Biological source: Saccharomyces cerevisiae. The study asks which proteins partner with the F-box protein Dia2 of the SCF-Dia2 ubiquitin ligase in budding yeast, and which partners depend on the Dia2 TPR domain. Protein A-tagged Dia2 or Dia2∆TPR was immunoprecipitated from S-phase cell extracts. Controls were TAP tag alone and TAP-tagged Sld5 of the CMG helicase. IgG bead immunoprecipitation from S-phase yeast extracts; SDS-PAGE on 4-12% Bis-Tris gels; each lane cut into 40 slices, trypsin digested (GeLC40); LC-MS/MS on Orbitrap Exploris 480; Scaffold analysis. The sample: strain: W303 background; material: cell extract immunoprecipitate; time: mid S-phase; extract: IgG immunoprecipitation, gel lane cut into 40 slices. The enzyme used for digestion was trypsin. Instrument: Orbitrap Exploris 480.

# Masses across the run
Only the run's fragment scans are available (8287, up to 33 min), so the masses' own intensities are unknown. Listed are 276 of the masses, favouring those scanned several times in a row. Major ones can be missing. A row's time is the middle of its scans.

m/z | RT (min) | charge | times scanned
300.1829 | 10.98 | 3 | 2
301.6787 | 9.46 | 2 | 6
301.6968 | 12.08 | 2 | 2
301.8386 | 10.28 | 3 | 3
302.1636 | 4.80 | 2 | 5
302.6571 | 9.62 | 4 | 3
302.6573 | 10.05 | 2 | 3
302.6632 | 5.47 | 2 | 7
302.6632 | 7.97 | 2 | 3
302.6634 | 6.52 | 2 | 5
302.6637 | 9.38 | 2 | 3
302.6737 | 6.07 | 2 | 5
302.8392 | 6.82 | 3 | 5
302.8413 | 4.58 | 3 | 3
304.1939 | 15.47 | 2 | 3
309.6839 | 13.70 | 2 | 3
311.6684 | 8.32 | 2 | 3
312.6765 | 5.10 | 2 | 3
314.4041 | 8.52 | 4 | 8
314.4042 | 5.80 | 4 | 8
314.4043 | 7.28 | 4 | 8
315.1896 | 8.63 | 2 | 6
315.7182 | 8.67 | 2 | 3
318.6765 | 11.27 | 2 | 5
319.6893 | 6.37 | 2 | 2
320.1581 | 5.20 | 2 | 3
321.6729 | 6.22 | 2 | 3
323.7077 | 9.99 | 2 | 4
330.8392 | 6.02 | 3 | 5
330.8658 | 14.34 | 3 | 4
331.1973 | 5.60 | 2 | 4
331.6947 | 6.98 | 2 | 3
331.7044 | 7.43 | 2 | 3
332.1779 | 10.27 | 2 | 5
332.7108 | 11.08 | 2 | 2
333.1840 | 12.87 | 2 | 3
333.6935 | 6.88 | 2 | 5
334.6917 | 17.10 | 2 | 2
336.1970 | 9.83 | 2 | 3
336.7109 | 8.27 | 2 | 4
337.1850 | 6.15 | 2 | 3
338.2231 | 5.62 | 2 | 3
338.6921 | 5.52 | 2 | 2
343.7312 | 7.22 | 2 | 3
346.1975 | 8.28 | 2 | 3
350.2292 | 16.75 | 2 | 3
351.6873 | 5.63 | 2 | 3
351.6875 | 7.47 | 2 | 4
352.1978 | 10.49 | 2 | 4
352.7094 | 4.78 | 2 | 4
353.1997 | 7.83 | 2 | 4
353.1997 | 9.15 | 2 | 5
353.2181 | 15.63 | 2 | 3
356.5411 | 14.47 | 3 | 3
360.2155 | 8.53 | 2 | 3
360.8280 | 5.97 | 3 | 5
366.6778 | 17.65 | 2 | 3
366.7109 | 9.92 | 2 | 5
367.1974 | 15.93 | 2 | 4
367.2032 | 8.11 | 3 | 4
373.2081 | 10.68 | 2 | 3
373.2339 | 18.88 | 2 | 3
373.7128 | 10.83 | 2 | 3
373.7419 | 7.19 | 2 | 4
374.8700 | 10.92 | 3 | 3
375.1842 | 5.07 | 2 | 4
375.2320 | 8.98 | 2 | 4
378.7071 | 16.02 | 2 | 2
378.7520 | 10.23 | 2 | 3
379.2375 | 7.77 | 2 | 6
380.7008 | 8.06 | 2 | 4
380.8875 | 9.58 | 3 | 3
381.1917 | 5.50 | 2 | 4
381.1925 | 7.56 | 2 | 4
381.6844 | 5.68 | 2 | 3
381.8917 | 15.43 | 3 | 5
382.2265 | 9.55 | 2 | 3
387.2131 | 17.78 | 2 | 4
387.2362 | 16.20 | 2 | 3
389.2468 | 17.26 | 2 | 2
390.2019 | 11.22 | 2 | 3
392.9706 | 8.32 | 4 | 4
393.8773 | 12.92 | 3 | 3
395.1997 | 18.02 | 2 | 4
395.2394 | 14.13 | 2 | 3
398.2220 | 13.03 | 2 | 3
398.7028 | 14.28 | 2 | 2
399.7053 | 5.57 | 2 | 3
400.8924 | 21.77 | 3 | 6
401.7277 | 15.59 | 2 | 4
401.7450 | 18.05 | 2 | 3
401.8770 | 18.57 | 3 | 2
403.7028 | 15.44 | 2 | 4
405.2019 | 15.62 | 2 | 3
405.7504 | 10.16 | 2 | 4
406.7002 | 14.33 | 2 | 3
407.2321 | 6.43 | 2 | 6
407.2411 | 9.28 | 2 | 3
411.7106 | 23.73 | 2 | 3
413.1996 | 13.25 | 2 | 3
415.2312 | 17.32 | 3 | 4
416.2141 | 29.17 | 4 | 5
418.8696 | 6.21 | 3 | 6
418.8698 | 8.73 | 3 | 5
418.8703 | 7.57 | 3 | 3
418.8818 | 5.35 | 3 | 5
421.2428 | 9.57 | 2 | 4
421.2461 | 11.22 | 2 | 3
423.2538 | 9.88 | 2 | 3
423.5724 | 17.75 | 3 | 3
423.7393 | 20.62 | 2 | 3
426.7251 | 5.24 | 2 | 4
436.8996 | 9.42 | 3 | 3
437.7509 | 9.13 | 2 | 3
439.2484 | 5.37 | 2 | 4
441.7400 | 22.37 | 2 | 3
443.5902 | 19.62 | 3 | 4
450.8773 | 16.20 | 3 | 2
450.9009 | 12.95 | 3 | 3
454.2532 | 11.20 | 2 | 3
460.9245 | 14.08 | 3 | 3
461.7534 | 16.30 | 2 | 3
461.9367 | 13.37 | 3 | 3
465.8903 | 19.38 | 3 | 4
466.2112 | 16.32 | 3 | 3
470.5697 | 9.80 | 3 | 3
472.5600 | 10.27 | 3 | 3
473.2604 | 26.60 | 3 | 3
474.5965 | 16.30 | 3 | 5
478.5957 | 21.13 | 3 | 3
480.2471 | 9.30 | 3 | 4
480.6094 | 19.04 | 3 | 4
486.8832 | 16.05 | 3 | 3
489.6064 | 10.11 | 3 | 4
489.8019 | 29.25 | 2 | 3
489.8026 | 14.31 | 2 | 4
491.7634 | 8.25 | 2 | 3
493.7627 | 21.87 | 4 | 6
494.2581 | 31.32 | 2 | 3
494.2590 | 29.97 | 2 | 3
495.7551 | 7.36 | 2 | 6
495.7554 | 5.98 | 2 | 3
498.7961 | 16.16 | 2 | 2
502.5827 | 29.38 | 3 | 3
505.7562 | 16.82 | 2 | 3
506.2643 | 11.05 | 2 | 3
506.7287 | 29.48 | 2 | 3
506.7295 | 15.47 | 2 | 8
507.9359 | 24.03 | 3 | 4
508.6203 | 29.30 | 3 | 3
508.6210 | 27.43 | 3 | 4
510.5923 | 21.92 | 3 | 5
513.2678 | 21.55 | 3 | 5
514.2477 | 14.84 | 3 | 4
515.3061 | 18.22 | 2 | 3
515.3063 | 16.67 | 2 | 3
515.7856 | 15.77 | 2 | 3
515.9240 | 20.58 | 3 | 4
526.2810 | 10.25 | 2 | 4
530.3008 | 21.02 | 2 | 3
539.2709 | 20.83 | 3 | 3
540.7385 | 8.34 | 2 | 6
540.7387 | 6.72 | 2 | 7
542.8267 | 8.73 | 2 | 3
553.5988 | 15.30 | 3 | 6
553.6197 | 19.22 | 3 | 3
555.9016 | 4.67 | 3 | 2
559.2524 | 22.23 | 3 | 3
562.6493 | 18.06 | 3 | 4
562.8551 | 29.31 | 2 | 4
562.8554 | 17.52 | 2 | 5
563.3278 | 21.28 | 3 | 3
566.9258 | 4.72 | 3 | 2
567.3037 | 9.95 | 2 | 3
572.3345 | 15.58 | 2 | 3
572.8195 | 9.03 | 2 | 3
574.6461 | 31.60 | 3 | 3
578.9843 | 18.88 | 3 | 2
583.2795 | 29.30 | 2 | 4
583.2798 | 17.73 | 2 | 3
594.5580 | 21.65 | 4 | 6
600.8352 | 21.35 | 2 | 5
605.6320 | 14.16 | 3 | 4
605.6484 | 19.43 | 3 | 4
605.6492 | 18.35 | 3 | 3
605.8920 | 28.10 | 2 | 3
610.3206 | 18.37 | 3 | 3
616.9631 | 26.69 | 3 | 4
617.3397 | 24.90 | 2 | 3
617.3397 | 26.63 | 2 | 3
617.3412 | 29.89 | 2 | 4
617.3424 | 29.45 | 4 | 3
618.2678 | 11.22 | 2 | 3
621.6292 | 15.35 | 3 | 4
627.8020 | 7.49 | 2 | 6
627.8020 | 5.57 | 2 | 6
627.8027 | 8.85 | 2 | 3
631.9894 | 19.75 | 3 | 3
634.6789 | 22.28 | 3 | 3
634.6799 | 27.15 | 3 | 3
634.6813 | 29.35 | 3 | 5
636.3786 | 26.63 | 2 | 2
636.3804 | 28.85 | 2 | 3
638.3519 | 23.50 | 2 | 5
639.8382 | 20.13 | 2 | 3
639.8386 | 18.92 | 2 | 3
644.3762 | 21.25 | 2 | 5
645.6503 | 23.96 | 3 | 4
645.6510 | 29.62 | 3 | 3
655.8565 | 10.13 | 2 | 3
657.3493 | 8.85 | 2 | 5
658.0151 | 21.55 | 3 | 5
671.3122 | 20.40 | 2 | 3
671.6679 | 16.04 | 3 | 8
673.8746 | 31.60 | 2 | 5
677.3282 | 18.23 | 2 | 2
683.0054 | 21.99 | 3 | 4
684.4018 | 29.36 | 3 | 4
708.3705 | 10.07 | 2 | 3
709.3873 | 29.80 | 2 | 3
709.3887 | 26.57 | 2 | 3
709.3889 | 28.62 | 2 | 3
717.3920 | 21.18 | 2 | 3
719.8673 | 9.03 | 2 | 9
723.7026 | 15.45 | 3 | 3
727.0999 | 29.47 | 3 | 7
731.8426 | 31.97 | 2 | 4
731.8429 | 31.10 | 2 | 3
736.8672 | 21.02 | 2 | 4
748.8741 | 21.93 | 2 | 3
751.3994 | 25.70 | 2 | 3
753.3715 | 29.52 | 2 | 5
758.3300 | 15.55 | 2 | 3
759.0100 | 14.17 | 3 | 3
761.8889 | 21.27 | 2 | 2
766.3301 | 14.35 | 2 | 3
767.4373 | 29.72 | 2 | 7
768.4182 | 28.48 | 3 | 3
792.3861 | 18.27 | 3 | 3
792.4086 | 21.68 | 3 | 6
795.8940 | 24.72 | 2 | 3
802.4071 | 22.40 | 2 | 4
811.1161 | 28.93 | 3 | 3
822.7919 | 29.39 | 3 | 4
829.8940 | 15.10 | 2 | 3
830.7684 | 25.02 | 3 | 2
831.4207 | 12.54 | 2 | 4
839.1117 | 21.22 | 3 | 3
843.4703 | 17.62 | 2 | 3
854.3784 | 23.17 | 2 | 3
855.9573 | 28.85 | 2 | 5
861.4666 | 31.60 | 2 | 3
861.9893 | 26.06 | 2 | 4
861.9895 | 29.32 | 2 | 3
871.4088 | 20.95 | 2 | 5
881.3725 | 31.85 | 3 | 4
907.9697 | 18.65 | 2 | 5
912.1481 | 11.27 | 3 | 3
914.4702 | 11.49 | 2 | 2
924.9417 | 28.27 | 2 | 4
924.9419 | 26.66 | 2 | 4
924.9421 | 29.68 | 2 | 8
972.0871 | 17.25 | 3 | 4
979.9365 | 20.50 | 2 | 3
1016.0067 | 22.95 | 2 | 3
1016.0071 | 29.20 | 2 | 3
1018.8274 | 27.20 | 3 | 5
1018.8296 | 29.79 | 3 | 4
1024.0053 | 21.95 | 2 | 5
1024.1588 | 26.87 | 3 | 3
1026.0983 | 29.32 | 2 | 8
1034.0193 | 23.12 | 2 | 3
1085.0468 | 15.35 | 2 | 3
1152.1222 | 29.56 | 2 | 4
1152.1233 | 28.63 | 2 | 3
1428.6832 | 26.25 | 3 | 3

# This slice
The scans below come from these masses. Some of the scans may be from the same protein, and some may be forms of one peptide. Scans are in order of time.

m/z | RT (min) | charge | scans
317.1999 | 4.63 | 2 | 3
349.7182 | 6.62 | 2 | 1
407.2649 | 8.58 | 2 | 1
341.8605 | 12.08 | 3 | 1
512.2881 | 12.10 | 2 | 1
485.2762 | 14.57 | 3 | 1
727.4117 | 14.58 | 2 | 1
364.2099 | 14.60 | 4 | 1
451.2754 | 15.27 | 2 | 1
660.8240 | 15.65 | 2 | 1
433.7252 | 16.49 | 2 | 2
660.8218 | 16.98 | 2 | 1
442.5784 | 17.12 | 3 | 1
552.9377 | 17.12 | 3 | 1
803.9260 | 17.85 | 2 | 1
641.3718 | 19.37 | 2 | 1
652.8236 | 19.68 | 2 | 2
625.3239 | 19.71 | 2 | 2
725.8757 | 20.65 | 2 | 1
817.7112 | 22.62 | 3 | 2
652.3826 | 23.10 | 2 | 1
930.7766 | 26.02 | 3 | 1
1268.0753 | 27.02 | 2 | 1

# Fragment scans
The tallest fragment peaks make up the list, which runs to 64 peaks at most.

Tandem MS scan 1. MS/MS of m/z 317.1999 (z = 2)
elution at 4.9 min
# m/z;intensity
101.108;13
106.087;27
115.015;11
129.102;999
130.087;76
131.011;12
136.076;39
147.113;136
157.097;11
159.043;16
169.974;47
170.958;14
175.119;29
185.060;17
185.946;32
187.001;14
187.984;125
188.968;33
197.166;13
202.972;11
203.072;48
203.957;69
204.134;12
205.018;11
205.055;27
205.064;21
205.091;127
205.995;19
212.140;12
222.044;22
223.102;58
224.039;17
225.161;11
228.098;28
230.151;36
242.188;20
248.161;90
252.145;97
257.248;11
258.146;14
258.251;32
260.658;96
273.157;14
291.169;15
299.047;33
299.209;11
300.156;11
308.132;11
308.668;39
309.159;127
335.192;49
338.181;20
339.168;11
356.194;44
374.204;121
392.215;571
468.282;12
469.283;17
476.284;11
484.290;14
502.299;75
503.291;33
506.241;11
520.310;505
Sequence: not identified

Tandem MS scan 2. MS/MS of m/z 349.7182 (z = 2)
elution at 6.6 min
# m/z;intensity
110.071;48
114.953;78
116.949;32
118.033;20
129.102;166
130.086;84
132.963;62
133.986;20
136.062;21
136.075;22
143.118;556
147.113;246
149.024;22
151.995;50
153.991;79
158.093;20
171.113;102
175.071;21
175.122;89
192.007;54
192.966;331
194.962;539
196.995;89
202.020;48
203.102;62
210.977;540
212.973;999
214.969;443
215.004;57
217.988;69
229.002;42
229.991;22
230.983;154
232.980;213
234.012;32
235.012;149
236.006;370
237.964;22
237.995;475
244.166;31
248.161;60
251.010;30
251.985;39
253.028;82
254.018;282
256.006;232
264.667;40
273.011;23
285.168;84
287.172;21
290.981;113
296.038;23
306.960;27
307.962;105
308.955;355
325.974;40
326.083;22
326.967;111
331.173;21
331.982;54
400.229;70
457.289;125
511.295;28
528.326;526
Sequence: GLAGRPK, 0.50
Fragment ions:
- 147.113: y1
- 244.166: y2
- 457.289: y4
- 528.326: y5
- 264.667: y5 2+
- 171.113: b2
- 129.102: y1-H2O
- 130.086: y1-NH3
- 511.295: y5-NH3
- 143.118: a2

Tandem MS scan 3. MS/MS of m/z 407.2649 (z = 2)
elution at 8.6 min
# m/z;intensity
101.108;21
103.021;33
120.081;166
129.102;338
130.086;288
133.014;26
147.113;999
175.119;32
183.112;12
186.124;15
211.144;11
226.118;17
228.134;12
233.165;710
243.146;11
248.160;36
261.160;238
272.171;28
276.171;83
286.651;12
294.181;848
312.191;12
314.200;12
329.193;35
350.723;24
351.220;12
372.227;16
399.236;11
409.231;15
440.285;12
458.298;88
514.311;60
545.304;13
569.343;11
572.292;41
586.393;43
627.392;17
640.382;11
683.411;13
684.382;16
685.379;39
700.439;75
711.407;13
Sequence: INKPITK, 0.90
Fragment ions:
- 147.113: y1
- 248.160: y2
- 458.298: y4
- 586.393: y5
- 700.439: y6
- 350.723: y6 2+
- 228.134: b2
- 129.102: y1-H2O
- 130.086: y1-NH3
- 440.285: y4-H2O
- 683.411: y6-NH3
- 294.181: internal-PIT-H2O
- 312.191: internal-PIT
- 101.108: Imm-K
Another precursor seems to contribute: IREVAAR (2+, m/z 407.75): y1 175.119, b3 399.236, y5 545.304, b5 569.343, b6 640.382

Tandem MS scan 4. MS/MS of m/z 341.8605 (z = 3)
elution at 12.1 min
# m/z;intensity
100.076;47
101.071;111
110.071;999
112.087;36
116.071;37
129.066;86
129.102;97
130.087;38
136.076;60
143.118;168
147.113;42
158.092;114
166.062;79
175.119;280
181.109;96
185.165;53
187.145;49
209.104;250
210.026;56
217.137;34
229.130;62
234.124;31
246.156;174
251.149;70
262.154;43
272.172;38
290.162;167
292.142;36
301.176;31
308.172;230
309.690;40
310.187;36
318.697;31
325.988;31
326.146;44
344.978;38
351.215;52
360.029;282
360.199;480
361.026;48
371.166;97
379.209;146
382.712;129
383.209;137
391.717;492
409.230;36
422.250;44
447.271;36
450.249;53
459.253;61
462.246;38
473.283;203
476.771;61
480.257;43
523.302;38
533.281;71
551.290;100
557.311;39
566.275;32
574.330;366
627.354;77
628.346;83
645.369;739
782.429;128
Sequence: AGIHATLNAR, 0.99
Fragment ions:
- 175.119: y1
- 246.156: y2
- 360.199: y3
- 473.283: y4
- 574.330: y5
- 645.369: y6
- 782.429: y7
- 391.717: y7 2+
- 476.771: y9 2+
- 129.066: b2
- 379.209: b4
- 450.249: b5
- 551.290: b6
- 158.092: y1-NH3
- 229.130: y2-NH3
- 627.354: y6-H2O
- 628.346: y6-NH3
- 382.712: y7-H2O 2+
- 533.281: b6-H2O
- 101.071: a2
- 351.215: a4
- 422.250: a5
- 523.302: a6
- 181.109: internal-HA-CO
- 209.104: internal-HA
- 251.149: internal-IH
- 308.172: internal-GIH
- 110.071: Imm-H
- 112.087: Imm-R-NH3

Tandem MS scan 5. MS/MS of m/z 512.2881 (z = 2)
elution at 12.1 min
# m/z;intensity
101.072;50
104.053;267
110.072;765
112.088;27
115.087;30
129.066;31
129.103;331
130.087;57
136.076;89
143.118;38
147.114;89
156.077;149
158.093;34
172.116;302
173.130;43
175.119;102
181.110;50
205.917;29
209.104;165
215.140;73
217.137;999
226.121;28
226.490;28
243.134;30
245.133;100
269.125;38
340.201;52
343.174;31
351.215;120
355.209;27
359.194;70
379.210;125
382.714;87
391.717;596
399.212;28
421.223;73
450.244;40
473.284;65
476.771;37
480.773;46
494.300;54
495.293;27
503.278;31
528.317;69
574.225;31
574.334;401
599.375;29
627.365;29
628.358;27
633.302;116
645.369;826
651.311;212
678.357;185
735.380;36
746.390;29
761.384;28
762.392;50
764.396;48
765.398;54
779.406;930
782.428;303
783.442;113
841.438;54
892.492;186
Same neutral mass as scan 4, at another charge and at about the same time. Shared peaks include scan 4's b5, y1, y4, y5, y6, y7, y7 2+ and y9 2+.
Sequence: AGIHATLNAR, 0.99
Fragment ions:
- 175.119: y1
- 473.284: y4
- 574.334: y5
- 645.369: y6
- 782.428: y7
- 391.717: y7 2+
- 476.771: y9 2+
- 129.066: b2
- 379.210: b4
- 450.244: b5
- 158.093: y1-NH3
- 343.174: y3-NH3
- 627.365: y6-H2O
- 765.398: y7-NH3
- 382.714: y7-H2O 2+
- 101.072: a2
- 351.215: a4
- 110.072: Imm-H
- 112.088: Imm-R-NH3

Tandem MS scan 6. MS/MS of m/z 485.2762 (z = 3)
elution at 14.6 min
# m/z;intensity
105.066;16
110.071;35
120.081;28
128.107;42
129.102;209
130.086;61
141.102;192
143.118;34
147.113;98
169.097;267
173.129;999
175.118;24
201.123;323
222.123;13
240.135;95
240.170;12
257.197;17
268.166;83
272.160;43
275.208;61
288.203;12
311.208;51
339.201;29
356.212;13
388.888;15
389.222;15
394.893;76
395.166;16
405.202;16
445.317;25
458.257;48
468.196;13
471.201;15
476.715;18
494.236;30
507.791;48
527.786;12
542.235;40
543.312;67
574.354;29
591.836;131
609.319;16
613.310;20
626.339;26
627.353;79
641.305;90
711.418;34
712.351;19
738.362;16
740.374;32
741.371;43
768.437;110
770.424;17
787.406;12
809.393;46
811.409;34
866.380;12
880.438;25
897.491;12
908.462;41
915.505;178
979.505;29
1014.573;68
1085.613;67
Sequence: SIAPAVFGHEAVKK, 0.99
Fragment ions:
- 147.113: y1
- 275.208: y2
- 445.317: y4
- 574.354: y5
- 711.418: y6
- 356.212: y6 2+
- 768.437: y7
- 915.505: y8
- 458.257: y8 2+
- 1014.573: y9
- 507.791: y9 2+
- 1085.613: y10
- 543.312: y10 2+
- 591.836: y11 2+
- 394.893: y11 3+
- 627.353: y12 2+
- 201.123: b2
- 272.160: b3
- 129.102: y1-H2O
- 130.086: y1-NH3
- 257.197: y2-H2O
- 897.491: y8-H2O
- 173.129: a2
- 141.102: internal-AP-CO
- 169.097: internal-AP
- 240.135: internal-APA
- 268.166: internal-PAV
- 339.201: internal-APAV
- 395.166: internal-GHEA
- 471.201: internal-FGHE
- 609.319: internal-PAVFGH
- 110.071: Imm-H
- 120.081: Imm-F

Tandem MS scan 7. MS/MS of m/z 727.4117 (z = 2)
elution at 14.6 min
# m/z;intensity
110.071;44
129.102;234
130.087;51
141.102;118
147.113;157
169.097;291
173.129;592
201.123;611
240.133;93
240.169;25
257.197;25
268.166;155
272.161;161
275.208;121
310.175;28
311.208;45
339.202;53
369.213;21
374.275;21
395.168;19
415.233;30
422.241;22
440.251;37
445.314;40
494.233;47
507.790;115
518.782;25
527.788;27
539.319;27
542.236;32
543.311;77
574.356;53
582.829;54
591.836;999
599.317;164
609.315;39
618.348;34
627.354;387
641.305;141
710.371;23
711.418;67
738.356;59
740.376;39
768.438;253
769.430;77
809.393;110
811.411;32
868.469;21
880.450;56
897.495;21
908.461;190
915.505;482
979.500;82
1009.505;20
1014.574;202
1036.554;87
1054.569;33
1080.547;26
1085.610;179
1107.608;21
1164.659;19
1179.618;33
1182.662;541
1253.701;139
The same neutral mass as scan 6, at another charge and at about the same time. The peaks in common include scan 6's y7, y8, y9, y9 2+, y10, y10 2+, y11 2+ and y12 2+.
Sequence: SIAPAVFGHEAVKK, 0.99
Fragment ions:
- 147.113: y1
- 275.208: y2
- 374.275: y3
- 445.314: y4
- 574.356: y5
- 711.418: y6
- 768.438: y7
- 915.505: y8
- 1014.574: y9
- 507.790: y9 2+
- 1085.610: y10
- 543.311: y10 2+
- 1182.662: y11
- 591.836: y11 2+
- 1253.701: y12
- 627.354: y12 2+
- 201.123: b2
- 272.161: b3
- 369.213: b4
- 440.251: b5
- 539.319: b6
- 1009.505: b10
- 1080.547: b11
- 1179.618: b12
- 129.102: y1-H2O
- 130.087: y1-NH3
- 257.197: y2-H2O
- 897.495: y8-H2O
- 1164.659: y11-H2O
- 582.829: y11-H2O 2+
- 618.348: y12-H2O 2+
- 422.241: b5-H2O
- 173.129: a2
- 141.102: internal-AP-CO
- 169.097: internal-AP
- 240.133: internal-APA
- 268.166: internal-PAV
- 339.202: internal-APAV
- 395.168: internal-GHEA
- 415.233: internal-PAVF
- 609.315: internal-PAVFGH
- 110.071: Imm-H

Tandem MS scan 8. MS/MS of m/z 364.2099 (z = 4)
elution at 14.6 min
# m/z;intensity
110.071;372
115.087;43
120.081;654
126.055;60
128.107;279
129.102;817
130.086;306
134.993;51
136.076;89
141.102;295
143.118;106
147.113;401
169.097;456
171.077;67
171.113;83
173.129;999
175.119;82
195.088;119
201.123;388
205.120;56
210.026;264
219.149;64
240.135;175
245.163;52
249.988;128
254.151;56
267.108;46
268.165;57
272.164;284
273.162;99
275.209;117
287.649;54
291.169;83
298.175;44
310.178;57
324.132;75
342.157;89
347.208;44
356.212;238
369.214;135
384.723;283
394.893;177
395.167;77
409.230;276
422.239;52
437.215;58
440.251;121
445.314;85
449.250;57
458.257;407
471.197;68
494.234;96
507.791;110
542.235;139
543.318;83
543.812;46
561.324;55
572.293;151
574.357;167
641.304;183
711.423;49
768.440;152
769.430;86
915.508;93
Same neutral mass as scan 7, at another charge and at about the same time. Recurring here: that scan's y1, y2, y4, y5, y6, y7, y8 and y9 2+.
Sequence: SIAPAVFGHEAVKK, 0.99
Fragment ions:
- 147.113: y1
- 275.209: y2
- 445.314: y4
- 574.357: y5
- 711.423: y6
- 356.212: y6 2+
- 768.440: y7
- 384.723: y7 2+
- 915.508: y8
- 458.257: y8 2+
- 507.791: y9 2+
- 394.893: y11 3+
- 201.123: b2
- 272.164: b3
- 369.214: b4
- 440.251: b5
- 129.102: y1-H2O
- 130.086: y1-NH3
- 347.208: y6-H2O 2+
- 449.250: y8-H2O 2+
- 254.151: b3-H2O
- 422.239: b5-H2O
- 173.129: a2
- 141.102: internal-AP-CO
- 143.118: internal-AV-CO
- 169.097: internal-AP
- 171.113: internal-AV
- 195.088: internal-GH
- 240.135: internal-APA
- 267.108: internal-HE
- 268.165: internal-PAV
- 324.132: internal-GHE
- 342.157: internal-FGH
- 395.167: internal-GHEA
- 437.215: internal-HEAV
- 471.197: internal-FGHE
- 110.071: Imm-H
- 120.081: Imm-F

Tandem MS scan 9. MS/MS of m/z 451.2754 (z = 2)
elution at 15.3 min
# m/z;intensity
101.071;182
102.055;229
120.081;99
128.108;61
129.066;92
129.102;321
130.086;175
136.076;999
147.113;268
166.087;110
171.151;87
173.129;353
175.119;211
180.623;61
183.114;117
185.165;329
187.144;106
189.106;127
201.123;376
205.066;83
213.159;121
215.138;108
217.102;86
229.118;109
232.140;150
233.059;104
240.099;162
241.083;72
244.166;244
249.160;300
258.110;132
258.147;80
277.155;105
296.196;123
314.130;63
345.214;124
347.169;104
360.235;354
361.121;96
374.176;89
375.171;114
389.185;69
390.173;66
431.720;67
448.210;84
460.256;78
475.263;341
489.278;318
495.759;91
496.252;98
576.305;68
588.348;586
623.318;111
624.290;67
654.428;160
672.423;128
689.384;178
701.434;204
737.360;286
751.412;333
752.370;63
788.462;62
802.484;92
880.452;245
Sequence: VTLVVASGR, 0.99
Fragment ions:
- 175.119: y1
- 232.140: y2
- 489.278: y5
- 588.348: y6
- 701.434: y7
- 802.484: y8
- 201.123: b2
- 183.114: b2-H2O
- 296.196: b3-H2O
- 173.129: a2
- 258.147: internal-VAS

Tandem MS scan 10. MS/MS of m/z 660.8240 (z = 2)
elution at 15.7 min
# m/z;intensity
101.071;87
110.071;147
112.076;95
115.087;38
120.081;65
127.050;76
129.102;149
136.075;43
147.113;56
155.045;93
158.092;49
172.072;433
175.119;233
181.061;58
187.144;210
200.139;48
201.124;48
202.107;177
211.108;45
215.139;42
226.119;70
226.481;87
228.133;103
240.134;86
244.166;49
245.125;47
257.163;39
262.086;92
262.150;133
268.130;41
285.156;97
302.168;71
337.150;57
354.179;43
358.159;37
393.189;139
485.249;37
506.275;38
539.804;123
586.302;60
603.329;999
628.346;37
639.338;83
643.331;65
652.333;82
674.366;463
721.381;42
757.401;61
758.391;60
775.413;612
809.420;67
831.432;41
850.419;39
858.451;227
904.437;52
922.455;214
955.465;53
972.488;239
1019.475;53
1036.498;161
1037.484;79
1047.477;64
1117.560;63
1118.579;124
Sequence: GNLNM(ox)TAPIMSR, 0.99
Fragment ions:
- 175.119: y1
- 262.150: y2
- 393.189: y3
- 506.275: y4
- 603.329: y5
- 674.366: y6
- 775.413: y7
- 922.455: y8
- 1036.498: y9
- 172.072: b2
- 285.156: b3
- 158.092: y1-NH3
- 245.125: y2-NH3
- 586.302: y5-NH3
- 757.401: y7-H2O
- 758.391: y7-NH3
- 858.451: y8-CH4SO
- 904.437: y8-H2O
- 972.488: y9-CH4SO
- 1019.475: y9-NH3
- 155.045: b2-NH3
- 268.130: b3-NH3
- 257.163: a3
- 200.139: internal-NL-CO
- 228.133: internal-NL
- 262.086: internal-NM(ox)

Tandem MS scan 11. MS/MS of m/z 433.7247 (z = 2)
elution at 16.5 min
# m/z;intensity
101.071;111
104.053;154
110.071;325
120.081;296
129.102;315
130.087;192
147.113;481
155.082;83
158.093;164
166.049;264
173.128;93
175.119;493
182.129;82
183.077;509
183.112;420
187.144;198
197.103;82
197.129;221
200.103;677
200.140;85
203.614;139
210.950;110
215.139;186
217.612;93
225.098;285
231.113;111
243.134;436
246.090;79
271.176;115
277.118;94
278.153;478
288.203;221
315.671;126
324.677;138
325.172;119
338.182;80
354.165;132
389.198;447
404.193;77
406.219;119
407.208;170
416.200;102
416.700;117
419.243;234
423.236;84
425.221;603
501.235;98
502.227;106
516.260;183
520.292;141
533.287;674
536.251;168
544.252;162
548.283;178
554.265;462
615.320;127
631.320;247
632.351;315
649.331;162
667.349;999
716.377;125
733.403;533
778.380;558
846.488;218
Sequence: AQIEFMK, 0.99
Fragment ions:
- 147.113: y1
- 278.153: y2
- 425.221: y3
- 554.265: y4
- 667.349: y5
- 200.103: b2
- 129.102: y1-H2O
- 130.087: y1-NH3
- 536.251: y4-H2O
- 325.172: y5-H2O 2+
- 778.380: y6-NH3
- 389.198: y6-H2O 2+
- 183.077: b2-NH3
- 215.139: internal-IE-CO
- 243.134: internal-IE
- 277.118: internal-EF
- 101.071: Imm-Q
- 104.053: Imm-M
- 120.081: Imm-F

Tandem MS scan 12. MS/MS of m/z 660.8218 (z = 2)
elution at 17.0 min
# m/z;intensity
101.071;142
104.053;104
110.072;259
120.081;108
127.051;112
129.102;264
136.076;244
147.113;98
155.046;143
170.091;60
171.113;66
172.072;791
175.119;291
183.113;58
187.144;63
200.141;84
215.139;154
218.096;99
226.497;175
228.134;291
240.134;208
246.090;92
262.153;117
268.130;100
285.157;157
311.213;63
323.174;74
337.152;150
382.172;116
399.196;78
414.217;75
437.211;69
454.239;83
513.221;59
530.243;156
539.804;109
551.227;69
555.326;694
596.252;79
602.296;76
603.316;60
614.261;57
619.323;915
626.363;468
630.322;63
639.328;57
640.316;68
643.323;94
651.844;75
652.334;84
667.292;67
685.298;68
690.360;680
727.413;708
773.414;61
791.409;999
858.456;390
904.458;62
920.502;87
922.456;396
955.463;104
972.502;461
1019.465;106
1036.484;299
Same precursor as scan 10. A modification may sit on another residue here, which would move the fragments between the two sites. Shared peaks include scan 10's b2, b3, y1, y2, y8 and y9.
Sequence: GNLNMTAPIM(ox)SR, 0.99
Fragment ions:
- 175.119: y1
- 262.153: y2
- 619.323: y5
- 690.360: y6
- 791.409: y7
- 922.456: y8
- 1036.484: y9
- 172.072: b2
- 285.157: b3
- 399.196: b4
- 530.243: b5
- 555.326: y5-CH4SO
- 602.296: y5-NH3
- 626.363: y6-CH4SO
- 727.413: y7-CH4SO
- 858.456: y8-CH4SO
- 1019.465: y9-NH3
- 155.046: b2-NH3
- 268.130: b3-NH3
- 382.172: b4-NH3
- 513.221: b5-NH3
- 614.261: b6-NH3
- 685.298: b7-NH3
- 200.141: internal-NL-CO
- 218.096: internal-NM-CO
- 228.134: internal-NL
- 246.090: internal-NM
- 104.053: Imm-M

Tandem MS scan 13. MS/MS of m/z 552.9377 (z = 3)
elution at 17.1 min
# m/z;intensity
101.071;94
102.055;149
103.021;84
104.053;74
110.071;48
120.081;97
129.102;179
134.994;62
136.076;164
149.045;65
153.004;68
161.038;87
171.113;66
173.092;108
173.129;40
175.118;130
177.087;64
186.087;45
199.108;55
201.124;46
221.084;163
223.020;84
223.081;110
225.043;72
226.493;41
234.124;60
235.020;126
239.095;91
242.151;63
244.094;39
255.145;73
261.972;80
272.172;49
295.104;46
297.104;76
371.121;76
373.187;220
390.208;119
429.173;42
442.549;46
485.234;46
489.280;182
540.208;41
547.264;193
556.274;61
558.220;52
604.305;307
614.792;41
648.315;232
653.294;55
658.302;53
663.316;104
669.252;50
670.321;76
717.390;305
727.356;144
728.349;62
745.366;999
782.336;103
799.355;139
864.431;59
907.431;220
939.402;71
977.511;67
Sequence: IQENANEIPTGSMPR, 0.99
Fragment ions:
- 175.118: y1
- 272.172: y2
- 547.264: y5
- 648.315: y6
- 745.366: y7
- 373.187: y7 2+
- 242.151: b2
- 485.234: b4
- 556.274: b5
- 670.321: b6
- 799.355: b7
- 255.145: y2-NH3
- 727.356: y7-H2O
- 728.349: y7-NH3
- 653.294: b6-NH3
- 782.336: b7-NH3
- 429.173: internal-ENAN
- 101.071: Imm-Q
- 102.055: Imm-E
- 104.053: Imm-M

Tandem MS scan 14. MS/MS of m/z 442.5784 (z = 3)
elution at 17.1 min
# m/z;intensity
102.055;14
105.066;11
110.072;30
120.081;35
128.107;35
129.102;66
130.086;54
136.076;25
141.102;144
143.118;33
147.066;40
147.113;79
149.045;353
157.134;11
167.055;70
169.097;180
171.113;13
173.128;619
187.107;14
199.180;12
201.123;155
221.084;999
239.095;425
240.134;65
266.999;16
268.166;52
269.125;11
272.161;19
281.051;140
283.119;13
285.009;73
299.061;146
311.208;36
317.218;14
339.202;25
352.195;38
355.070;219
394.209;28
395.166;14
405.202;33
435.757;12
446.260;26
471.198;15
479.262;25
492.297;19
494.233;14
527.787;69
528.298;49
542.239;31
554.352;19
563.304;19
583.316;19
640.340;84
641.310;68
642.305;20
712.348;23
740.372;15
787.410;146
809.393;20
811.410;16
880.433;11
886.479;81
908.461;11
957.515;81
Against scan 6, the neutral mass is about 128.09 Da lighter. Shared peaks include that scan's b2, b3 and y1. Shifted by that mass: scan 6's y4 to 317.218 (y3 here), y5 to 446.260 (y4 here), y6 to 583.316 (y5 here), y7 to 640.340 (y6 here), y8 to 787.410 (y7 here).
Sequence: SIAPAVFGHEAVK, 0.99
Fragment ions:
- 147.113: y1
- 317.218: y3
- 446.260: y4
- 583.316: y5
- 640.340: y6
- 787.410: y7
- 394.209: y7 2+
- 886.479: y8
- 957.515: y9
- 479.262: y9 2+
- 527.787: y10 2+
- 352.195: y10 3+
- 563.304: y11 2+
- 201.123: b2
- 272.161: b3
- 129.102: y1-H2O
- 130.086: y1-NH3
- 173.128: a2
- 240.134: internal-APA
- 268.166: internal-PAV
- 339.202: internal-APAV
- 395.166: internal-GHEA
- 471.198: internal-FGHE
- 102.055: Imm-E
- 110.072: Imm-H
- 120.081: Imm-F

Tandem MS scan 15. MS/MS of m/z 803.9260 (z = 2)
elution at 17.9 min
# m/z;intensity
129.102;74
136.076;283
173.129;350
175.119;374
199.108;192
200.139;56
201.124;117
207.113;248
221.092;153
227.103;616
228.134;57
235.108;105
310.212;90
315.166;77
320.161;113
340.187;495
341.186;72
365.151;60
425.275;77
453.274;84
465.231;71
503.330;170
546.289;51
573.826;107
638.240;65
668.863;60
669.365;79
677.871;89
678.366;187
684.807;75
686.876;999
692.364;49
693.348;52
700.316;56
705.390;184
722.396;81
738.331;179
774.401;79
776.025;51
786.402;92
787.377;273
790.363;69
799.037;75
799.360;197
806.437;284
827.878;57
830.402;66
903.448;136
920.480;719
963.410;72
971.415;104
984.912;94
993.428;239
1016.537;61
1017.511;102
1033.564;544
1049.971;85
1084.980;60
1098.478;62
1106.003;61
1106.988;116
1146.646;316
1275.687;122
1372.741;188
Sequence: YAPELLNTSDSLKR, 0.99
Fragment ions:
- 175.119: y1
- 503.330: y4
- 705.390: y6
- 806.437: y7
- 920.480: y8
- 1033.564: y9
- 1146.646: y10
- 573.826: y10 2+
- 1275.687: y11
- 1372.741: y12
- 686.876: y12 2+
- 722.396: y13 2+
- 235.108: b2
- 903.448: y8-NH3
- 1016.537: y9-NH3
- 677.871: y12-H2O 2+
- 678.366: y12-NH3 2+
- 669.365: b6-H2O
- 207.113: a2
- 173.129: internal-SL-CO
- 199.108: internal-PE-CO
- 200.139: internal-LN-CO
- 201.124: internal-SL
- 227.103: internal-PE
- 228.134: internal-LN
- 340.187: internal-PEL
- 453.274: internal-PELL
- 136.076: Imm-Y

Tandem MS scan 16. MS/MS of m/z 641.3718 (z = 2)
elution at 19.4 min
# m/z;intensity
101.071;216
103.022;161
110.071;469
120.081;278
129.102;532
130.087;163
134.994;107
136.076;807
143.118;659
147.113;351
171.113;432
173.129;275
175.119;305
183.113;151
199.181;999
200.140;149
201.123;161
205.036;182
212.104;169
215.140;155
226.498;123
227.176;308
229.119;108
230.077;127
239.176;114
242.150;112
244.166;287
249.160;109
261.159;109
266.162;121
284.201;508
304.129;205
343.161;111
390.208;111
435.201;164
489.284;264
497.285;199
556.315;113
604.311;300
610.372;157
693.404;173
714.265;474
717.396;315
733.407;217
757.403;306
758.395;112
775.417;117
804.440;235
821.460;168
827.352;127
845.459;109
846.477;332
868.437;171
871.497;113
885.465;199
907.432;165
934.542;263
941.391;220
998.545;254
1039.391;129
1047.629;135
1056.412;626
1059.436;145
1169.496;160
Sequence: GILLQM(ox)LGGVHK, 0.99
Fragment ions:
- 147.113: y1
- 497.285: y5
- 610.372: y6
- 757.403: y7
- 885.465: y8
- 998.545: y9
- 556.315: y10 2+
- 171.113: b2
- 284.201: b3
- 129.102: y1-H2O
- 130.087: y1-NH3
- 266.162: y2-H2O
- 693.404: y7-CH4SO
- 821.460: y8-CH4SO
- 868.437: y8-NH3
- 1047.629: y10-CH4SO
- 143.118: a2
- 101.071: Imm-Q
- 110.071: Imm-H

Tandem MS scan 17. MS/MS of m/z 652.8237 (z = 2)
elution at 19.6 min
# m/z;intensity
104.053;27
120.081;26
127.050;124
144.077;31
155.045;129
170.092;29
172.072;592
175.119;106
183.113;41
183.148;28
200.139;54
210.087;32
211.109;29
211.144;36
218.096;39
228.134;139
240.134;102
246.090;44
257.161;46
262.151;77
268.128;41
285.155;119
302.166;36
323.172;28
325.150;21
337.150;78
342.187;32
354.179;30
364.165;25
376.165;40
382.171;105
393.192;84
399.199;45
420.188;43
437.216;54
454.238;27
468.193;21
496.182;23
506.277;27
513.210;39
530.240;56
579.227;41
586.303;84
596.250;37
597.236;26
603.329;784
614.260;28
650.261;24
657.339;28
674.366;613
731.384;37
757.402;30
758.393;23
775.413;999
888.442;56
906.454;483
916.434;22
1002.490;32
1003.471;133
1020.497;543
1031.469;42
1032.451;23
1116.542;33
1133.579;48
Against scan 12, this peptide measures about 16.00 Da lighter. Shared peaks include that scan's b2, b3, b4, b5, y1 and y2. Shifted by that mass: scan 12's y5 to 603.329, y6 to 674.366, y7 to 775.413, y8 to 906.454, y9 to 1020.497.
Sequence: GNLNMTAPIMSR, 0.99
Fragment ions:
- 175.119: y1
- 262.151: y2
- 393.192: y3
- 506.277: y4
- 603.329: y5
- 674.366: y6
- 775.413: y7
- 906.454: y8
- 1020.497: y9
- 1133.579: y10
- 172.072: b2
- 285.155: b3
- 399.199: b4
- 530.240: b5
- 376.165: y3-NH3
- 586.303: y5-NH3
- 657.339: y6-NH3
- 757.402: y7-H2O
- 758.393: y7-NH3
- 888.442: y8-H2O
- 1002.490: y9-H2O
- 1003.471: y9-NH3
- 155.045: b2-NH3
- 268.128: b3-NH3
- 382.171: b4-NH3
- 513.210: b5-NH3
- 614.260: b6-NH3
- 144.077: a2
- 257.161: a3
- 183.148: internal-PI-CO
- 200.139: internal-NL-CO
- 211.144: internal-PI
- 218.096: internal-NM-CO
- 228.134: internal-NL
- 246.090: internal-NM
- 342.187: internal-PIM
- 104.053: Imm-M

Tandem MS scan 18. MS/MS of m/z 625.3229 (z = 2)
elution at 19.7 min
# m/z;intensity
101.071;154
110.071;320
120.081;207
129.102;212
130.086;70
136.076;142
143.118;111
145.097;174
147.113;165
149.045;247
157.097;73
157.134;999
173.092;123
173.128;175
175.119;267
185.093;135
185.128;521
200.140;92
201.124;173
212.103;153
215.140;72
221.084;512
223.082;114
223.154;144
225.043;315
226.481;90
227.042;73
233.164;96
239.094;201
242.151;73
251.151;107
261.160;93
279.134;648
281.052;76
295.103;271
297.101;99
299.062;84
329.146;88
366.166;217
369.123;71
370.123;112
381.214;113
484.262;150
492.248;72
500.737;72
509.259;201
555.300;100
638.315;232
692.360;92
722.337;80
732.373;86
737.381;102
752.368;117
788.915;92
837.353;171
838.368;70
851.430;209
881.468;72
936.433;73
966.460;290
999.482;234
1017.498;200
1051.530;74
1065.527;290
Sequence: AIVDNVEQSFK, 0.99
Fragment ions:
- 147.113: y1
- 381.214: y3
- 638.315: y5
- 737.381: y6
- 851.430: y7
- 966.460: y8
- 1065.527: y9
- 185.128: b2
- 129.102: y1-H2O
- 130.086: y1-NH3
- 492.248: y4-NH3
- 157.134: a2
- 329.146: internal-VDN
- 101.071: Imm-Q
- 120.081: Imm-F

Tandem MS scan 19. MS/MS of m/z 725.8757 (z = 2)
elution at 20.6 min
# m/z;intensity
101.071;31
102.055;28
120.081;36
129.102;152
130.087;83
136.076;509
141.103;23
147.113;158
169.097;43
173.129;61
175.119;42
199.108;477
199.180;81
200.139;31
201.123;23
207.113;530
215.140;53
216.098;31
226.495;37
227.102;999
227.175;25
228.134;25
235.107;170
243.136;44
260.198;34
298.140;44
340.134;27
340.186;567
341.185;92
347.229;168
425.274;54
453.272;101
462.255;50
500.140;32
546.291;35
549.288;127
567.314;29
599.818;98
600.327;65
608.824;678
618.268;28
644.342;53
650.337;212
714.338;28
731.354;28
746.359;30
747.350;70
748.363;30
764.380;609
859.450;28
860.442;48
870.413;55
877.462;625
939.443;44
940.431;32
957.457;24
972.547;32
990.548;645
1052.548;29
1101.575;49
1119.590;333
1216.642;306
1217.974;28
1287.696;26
Compared with scan 15, the neutral mass is about 156.10 Da lighter. The peaks in common include scan 15's b2. Moved by the same mass: that scan's y4 to 347.229 (y3 here), y6 to 549.288 (y5 here), y7 to 650.337 (y6 here), y8 to 764.380 (y7 here), y9 to 877.462 (y8 here).
Sequence: YAPELLNTSDSLK, 0.99
Fragment ions:
- 147.113: y1
- 260.198: y2
- 347.229: y3
- 462.255: y4
- 549.288: y5
- 650.337: y6
- 764.380: y7
- 877.462: y8
- 990.548: y9
- 1119.590: y10
- 1216.642: y11
- 608.824: y11 2+
- 644.342: y12 2+
- 235.107: b2
- 129.102: y1-H2O
- 130.087: y1-NH3
- 747.350: y7-NH3
- 859.450: y8-H2O
- 860.442: y8-NH3
- 1101.575: y10-H2O
- 599.818: y11-H2O 2+
- 207.113: a2
- 141.103: internal-AP-CO
- 169.097: internal-AP
- 173.129: internal-SL-CO
- 199.108: internal-PE-CO
- 199.180: internal-LL-CO
- 200.139: internal-LN-CO
- 201.123: internal-SL
- 215.140: internal-EL-CO
- 216.098: internal-NT
- 227.102: internal-PE
- 227.175: internal-LL
- 228.134: internal-LN
- 243.136: internal-EL
- 298.140: internal-APE
- 340.186: internal-PEL
- 453.272: internal-PELL
- 567.314: internal-PELLN
- 102.055: Imm-E
- 136.076: Imm-Y

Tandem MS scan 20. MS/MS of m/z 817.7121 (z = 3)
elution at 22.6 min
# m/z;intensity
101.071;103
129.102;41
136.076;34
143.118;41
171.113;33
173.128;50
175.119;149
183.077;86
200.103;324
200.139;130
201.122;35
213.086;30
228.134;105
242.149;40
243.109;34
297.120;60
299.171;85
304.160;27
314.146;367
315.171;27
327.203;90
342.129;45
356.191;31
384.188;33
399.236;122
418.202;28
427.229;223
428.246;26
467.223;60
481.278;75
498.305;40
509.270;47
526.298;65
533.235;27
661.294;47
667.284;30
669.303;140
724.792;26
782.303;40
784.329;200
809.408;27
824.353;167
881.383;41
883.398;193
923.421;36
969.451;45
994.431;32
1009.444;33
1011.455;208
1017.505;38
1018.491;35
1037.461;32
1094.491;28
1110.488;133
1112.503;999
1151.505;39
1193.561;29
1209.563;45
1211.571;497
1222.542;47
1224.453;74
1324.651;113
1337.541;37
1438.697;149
Sequence: ETELQMAANLQANNVYQDNER, 0.99
Fragment ions:
- 175.119: y1
- 304.160: y2
- 418.202: y3
- 533.235: y4
- 661.294: y5
- 824.353: y6
- 923.421: y7
- 1037.461: y8
- 1151.505: y9
- 1222.542: y10
- 667.284: y11-NH3 2+
- 213.086: b2-H2O
- 342.129: b3-H2O
- 1211.571: b11-H2O
- 101.071: Imm-Q
- 136.076: Imm-Y

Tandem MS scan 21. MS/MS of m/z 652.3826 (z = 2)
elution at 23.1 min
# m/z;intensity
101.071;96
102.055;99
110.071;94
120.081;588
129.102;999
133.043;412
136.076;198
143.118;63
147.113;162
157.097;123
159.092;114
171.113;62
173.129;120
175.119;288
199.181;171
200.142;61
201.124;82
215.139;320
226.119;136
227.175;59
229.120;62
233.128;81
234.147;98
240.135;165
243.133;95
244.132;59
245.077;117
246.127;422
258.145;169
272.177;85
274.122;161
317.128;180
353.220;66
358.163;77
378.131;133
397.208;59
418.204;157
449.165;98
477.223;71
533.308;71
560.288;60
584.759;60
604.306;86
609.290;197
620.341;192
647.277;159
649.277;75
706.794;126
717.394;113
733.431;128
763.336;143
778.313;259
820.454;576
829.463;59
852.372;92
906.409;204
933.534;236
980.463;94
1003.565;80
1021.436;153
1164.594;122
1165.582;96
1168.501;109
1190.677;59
Sequence: IGSLLSISGTVTR, 0.99
Fragment ions:
- 175.119: y1
- 533.308: y5
- 620.341: y6
- 820.454: y8
- 933.534: y9
- 1190.677: y12
- 171.113: b2
- 258.145: b3
- 240.135: b3-H2O
- 353.220: b4-H2O
- 143.118: a2

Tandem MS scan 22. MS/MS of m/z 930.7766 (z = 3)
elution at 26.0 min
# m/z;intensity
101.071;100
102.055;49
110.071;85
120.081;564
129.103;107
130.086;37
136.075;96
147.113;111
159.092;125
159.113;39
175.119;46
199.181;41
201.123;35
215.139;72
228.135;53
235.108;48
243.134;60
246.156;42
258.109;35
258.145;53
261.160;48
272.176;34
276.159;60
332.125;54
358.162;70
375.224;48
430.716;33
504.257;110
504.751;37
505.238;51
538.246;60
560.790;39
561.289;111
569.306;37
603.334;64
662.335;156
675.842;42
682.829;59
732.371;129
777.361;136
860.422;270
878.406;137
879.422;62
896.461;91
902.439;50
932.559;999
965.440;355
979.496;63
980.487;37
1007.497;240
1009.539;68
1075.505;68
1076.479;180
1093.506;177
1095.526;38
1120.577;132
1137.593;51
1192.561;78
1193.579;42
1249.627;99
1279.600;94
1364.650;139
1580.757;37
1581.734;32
Sequence: VREAFEQFLEDFSVQSTDTGEVEK, 0.99
Fragment ions:
- 147.113: y1
- 276.159: y2
- 375.224: y3
- 504.257: y4
- 561.289: y5
- 662.335: y6
- 777.361: y7
- 878.406: y8
- 965.440: y9
- 1093.506: y10
- 1192.561: y11
- 1279.600: y12
- 603.334: b5
- 732.371: b6
- 860.422: b7
- 430.716: b7 2+
- 1007.497: b8
- 1120.577: b9
- 560.790: b9 2+
- 1249.627: b10
- 1364.650: b11
- 682.829: b11 2+
- 129.103: y1-H2O
- 130.086: y1-NH3
- 258.145: y2-H2O
- 1075.505: y10-H2O
- 1076.479: y10-NH3
- 538.246: y10-H2O 2+
- 120.081: b2-NH3 2+
- 1580.757: b13-H2O
- 1581.734: b13-NH3
- 979.496: a8
- 215.139: internal-LE-CO
- 228.135: internal-VQ
- 235.108: internal-FS
- 243.134: internal-LE
- 258.109: internal-EQ
- 261.160: internal-FL
- 358.162: internal-LED
- 101.071: Imm-Q
- 102.055: Imm-E

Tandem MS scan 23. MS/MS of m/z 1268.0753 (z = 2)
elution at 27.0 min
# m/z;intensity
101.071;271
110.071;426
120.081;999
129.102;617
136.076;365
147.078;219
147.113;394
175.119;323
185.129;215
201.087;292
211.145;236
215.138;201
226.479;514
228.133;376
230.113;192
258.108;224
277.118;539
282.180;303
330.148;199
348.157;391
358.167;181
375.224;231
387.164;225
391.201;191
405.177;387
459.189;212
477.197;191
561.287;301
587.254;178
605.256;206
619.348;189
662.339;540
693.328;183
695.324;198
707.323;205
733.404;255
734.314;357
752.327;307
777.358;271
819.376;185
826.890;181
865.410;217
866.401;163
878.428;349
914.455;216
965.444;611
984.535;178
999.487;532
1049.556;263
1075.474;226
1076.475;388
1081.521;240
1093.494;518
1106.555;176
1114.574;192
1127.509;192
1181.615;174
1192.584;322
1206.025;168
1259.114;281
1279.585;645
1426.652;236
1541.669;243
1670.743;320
Compared with scan 22, this peptide measures about 255.17 Da lighter. Recurring here: that scan's y3, y5, y6, y7, y9, y10, y11 and y12. Shifted by that mass: that scan's b5 to 348.157 (b3 here), b6 to 477.197 (b4 here), b7 to 605.256 (b5 here), b8 to 752.327 (b6 here), b9 to 865.410 (b7 here).
Sequence: EAFEQFLEDFSVQSTDTGEVEK, 0.99
Fragment ions:
- 147.113: y1
- 375.224: y3
- 561.287: y5
- 662.339: y6
- 777.358: y7
- 965.444: y9
- 1093.494: y10
- 1192.584: y11
- 1279.585: y12
- 1426.652: y13
- 1541.669: y14
- 1670.743: y15
- 201.087: b2
- 348.157: b3
- 477.197: b4
- 605.256: b5
- 752.327: b6
- 865.410: b7
- 129.102: y1-H2O
- 1075.474: y10-H2O
- 1076.475: y10-NH3
- 330.148: b3-H2O
- 459.189: b4-H2O
- 587.254: b5-H2O
- 734.314: b6-H2O
- 228.133: internal-VQ
- 230.113: internal-EQ-CO
- 258.108: internal-EQ
- 277.118: internal-FE
- 387.164: internal-FEQ-H2O
- 405.177: internal-FEQ
- 101.071: Imm-Q
- 120.081: Imm-F

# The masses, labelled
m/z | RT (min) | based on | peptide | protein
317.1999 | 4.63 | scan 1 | no label | -
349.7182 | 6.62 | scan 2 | GLAGRPK (uncertain) | SPB1, if the peptide is right
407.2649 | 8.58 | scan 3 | INKPITK | SPB1
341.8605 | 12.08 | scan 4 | AGIHATLNAR | MCM6
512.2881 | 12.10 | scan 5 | AGIHATLNAR | MCM6
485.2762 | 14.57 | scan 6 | SIAPAVFGHEAVKK | MCM6
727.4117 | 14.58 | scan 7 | SIAPAVFGHEAVKK | MCM6
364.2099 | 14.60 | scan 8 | SIAPAVFGHEAVKK | MCM6
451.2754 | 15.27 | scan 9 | VTLVVASGR | SPB1
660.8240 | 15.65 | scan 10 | GNLNM(ox)TAPIMSR | MCM6
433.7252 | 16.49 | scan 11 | AQIEFMK | MCM6
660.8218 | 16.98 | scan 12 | GNLNMTAPIM(ox)SR | MCM6
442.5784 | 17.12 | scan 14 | SIAPAVFGHEAVK | MCM6
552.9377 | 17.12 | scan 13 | IQENANEIPTGSMPR | MCM6
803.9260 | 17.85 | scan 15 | YAPELLNTSDSLKR | MCM6
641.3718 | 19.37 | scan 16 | GILLQM(ox)LGGVHK | MCM6
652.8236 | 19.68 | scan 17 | GNLNMTAPIMSR | MCM6
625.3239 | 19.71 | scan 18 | AIVDNVEQSFK | MCM6
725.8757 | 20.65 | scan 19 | YAPELLNTSDSLK | MCM6
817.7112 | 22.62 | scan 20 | ETELQMAANLQANNVYQDNER | MCM6
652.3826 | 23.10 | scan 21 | IGSLLSISGTVTR | MCM6
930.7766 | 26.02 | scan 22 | VREAFEQFLEDFSVQSTDTGEVEK | MCM6
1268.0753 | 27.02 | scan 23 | EAFEQFLEDFSVQSTDTGEVEK | MCM6

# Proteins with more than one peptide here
- Scans 3 and 9: 2 peptides of 27S pre-rRNA (guanosine(2922)-2'-O)-methyltransferase (SPB1, P25582). These scans cover residues 709-715 and 793-801 of its 841 residues. Scan 2 may belong here too.
- Scans 4, 5, 6, 7, 8, 10, 11, 12, 13, 14, 15, 16, 17, 18, 19, 20, 21, 22 and 23: 14 peptides of DNA replication licensing factor MCM6 (MCM6, P53091). These scans cover residues 111-134, 138-144, 192-205, 284-296, 316-326, 361-375, 479-499, 532-557, 666-675 and 697-708 of its 1017 residues.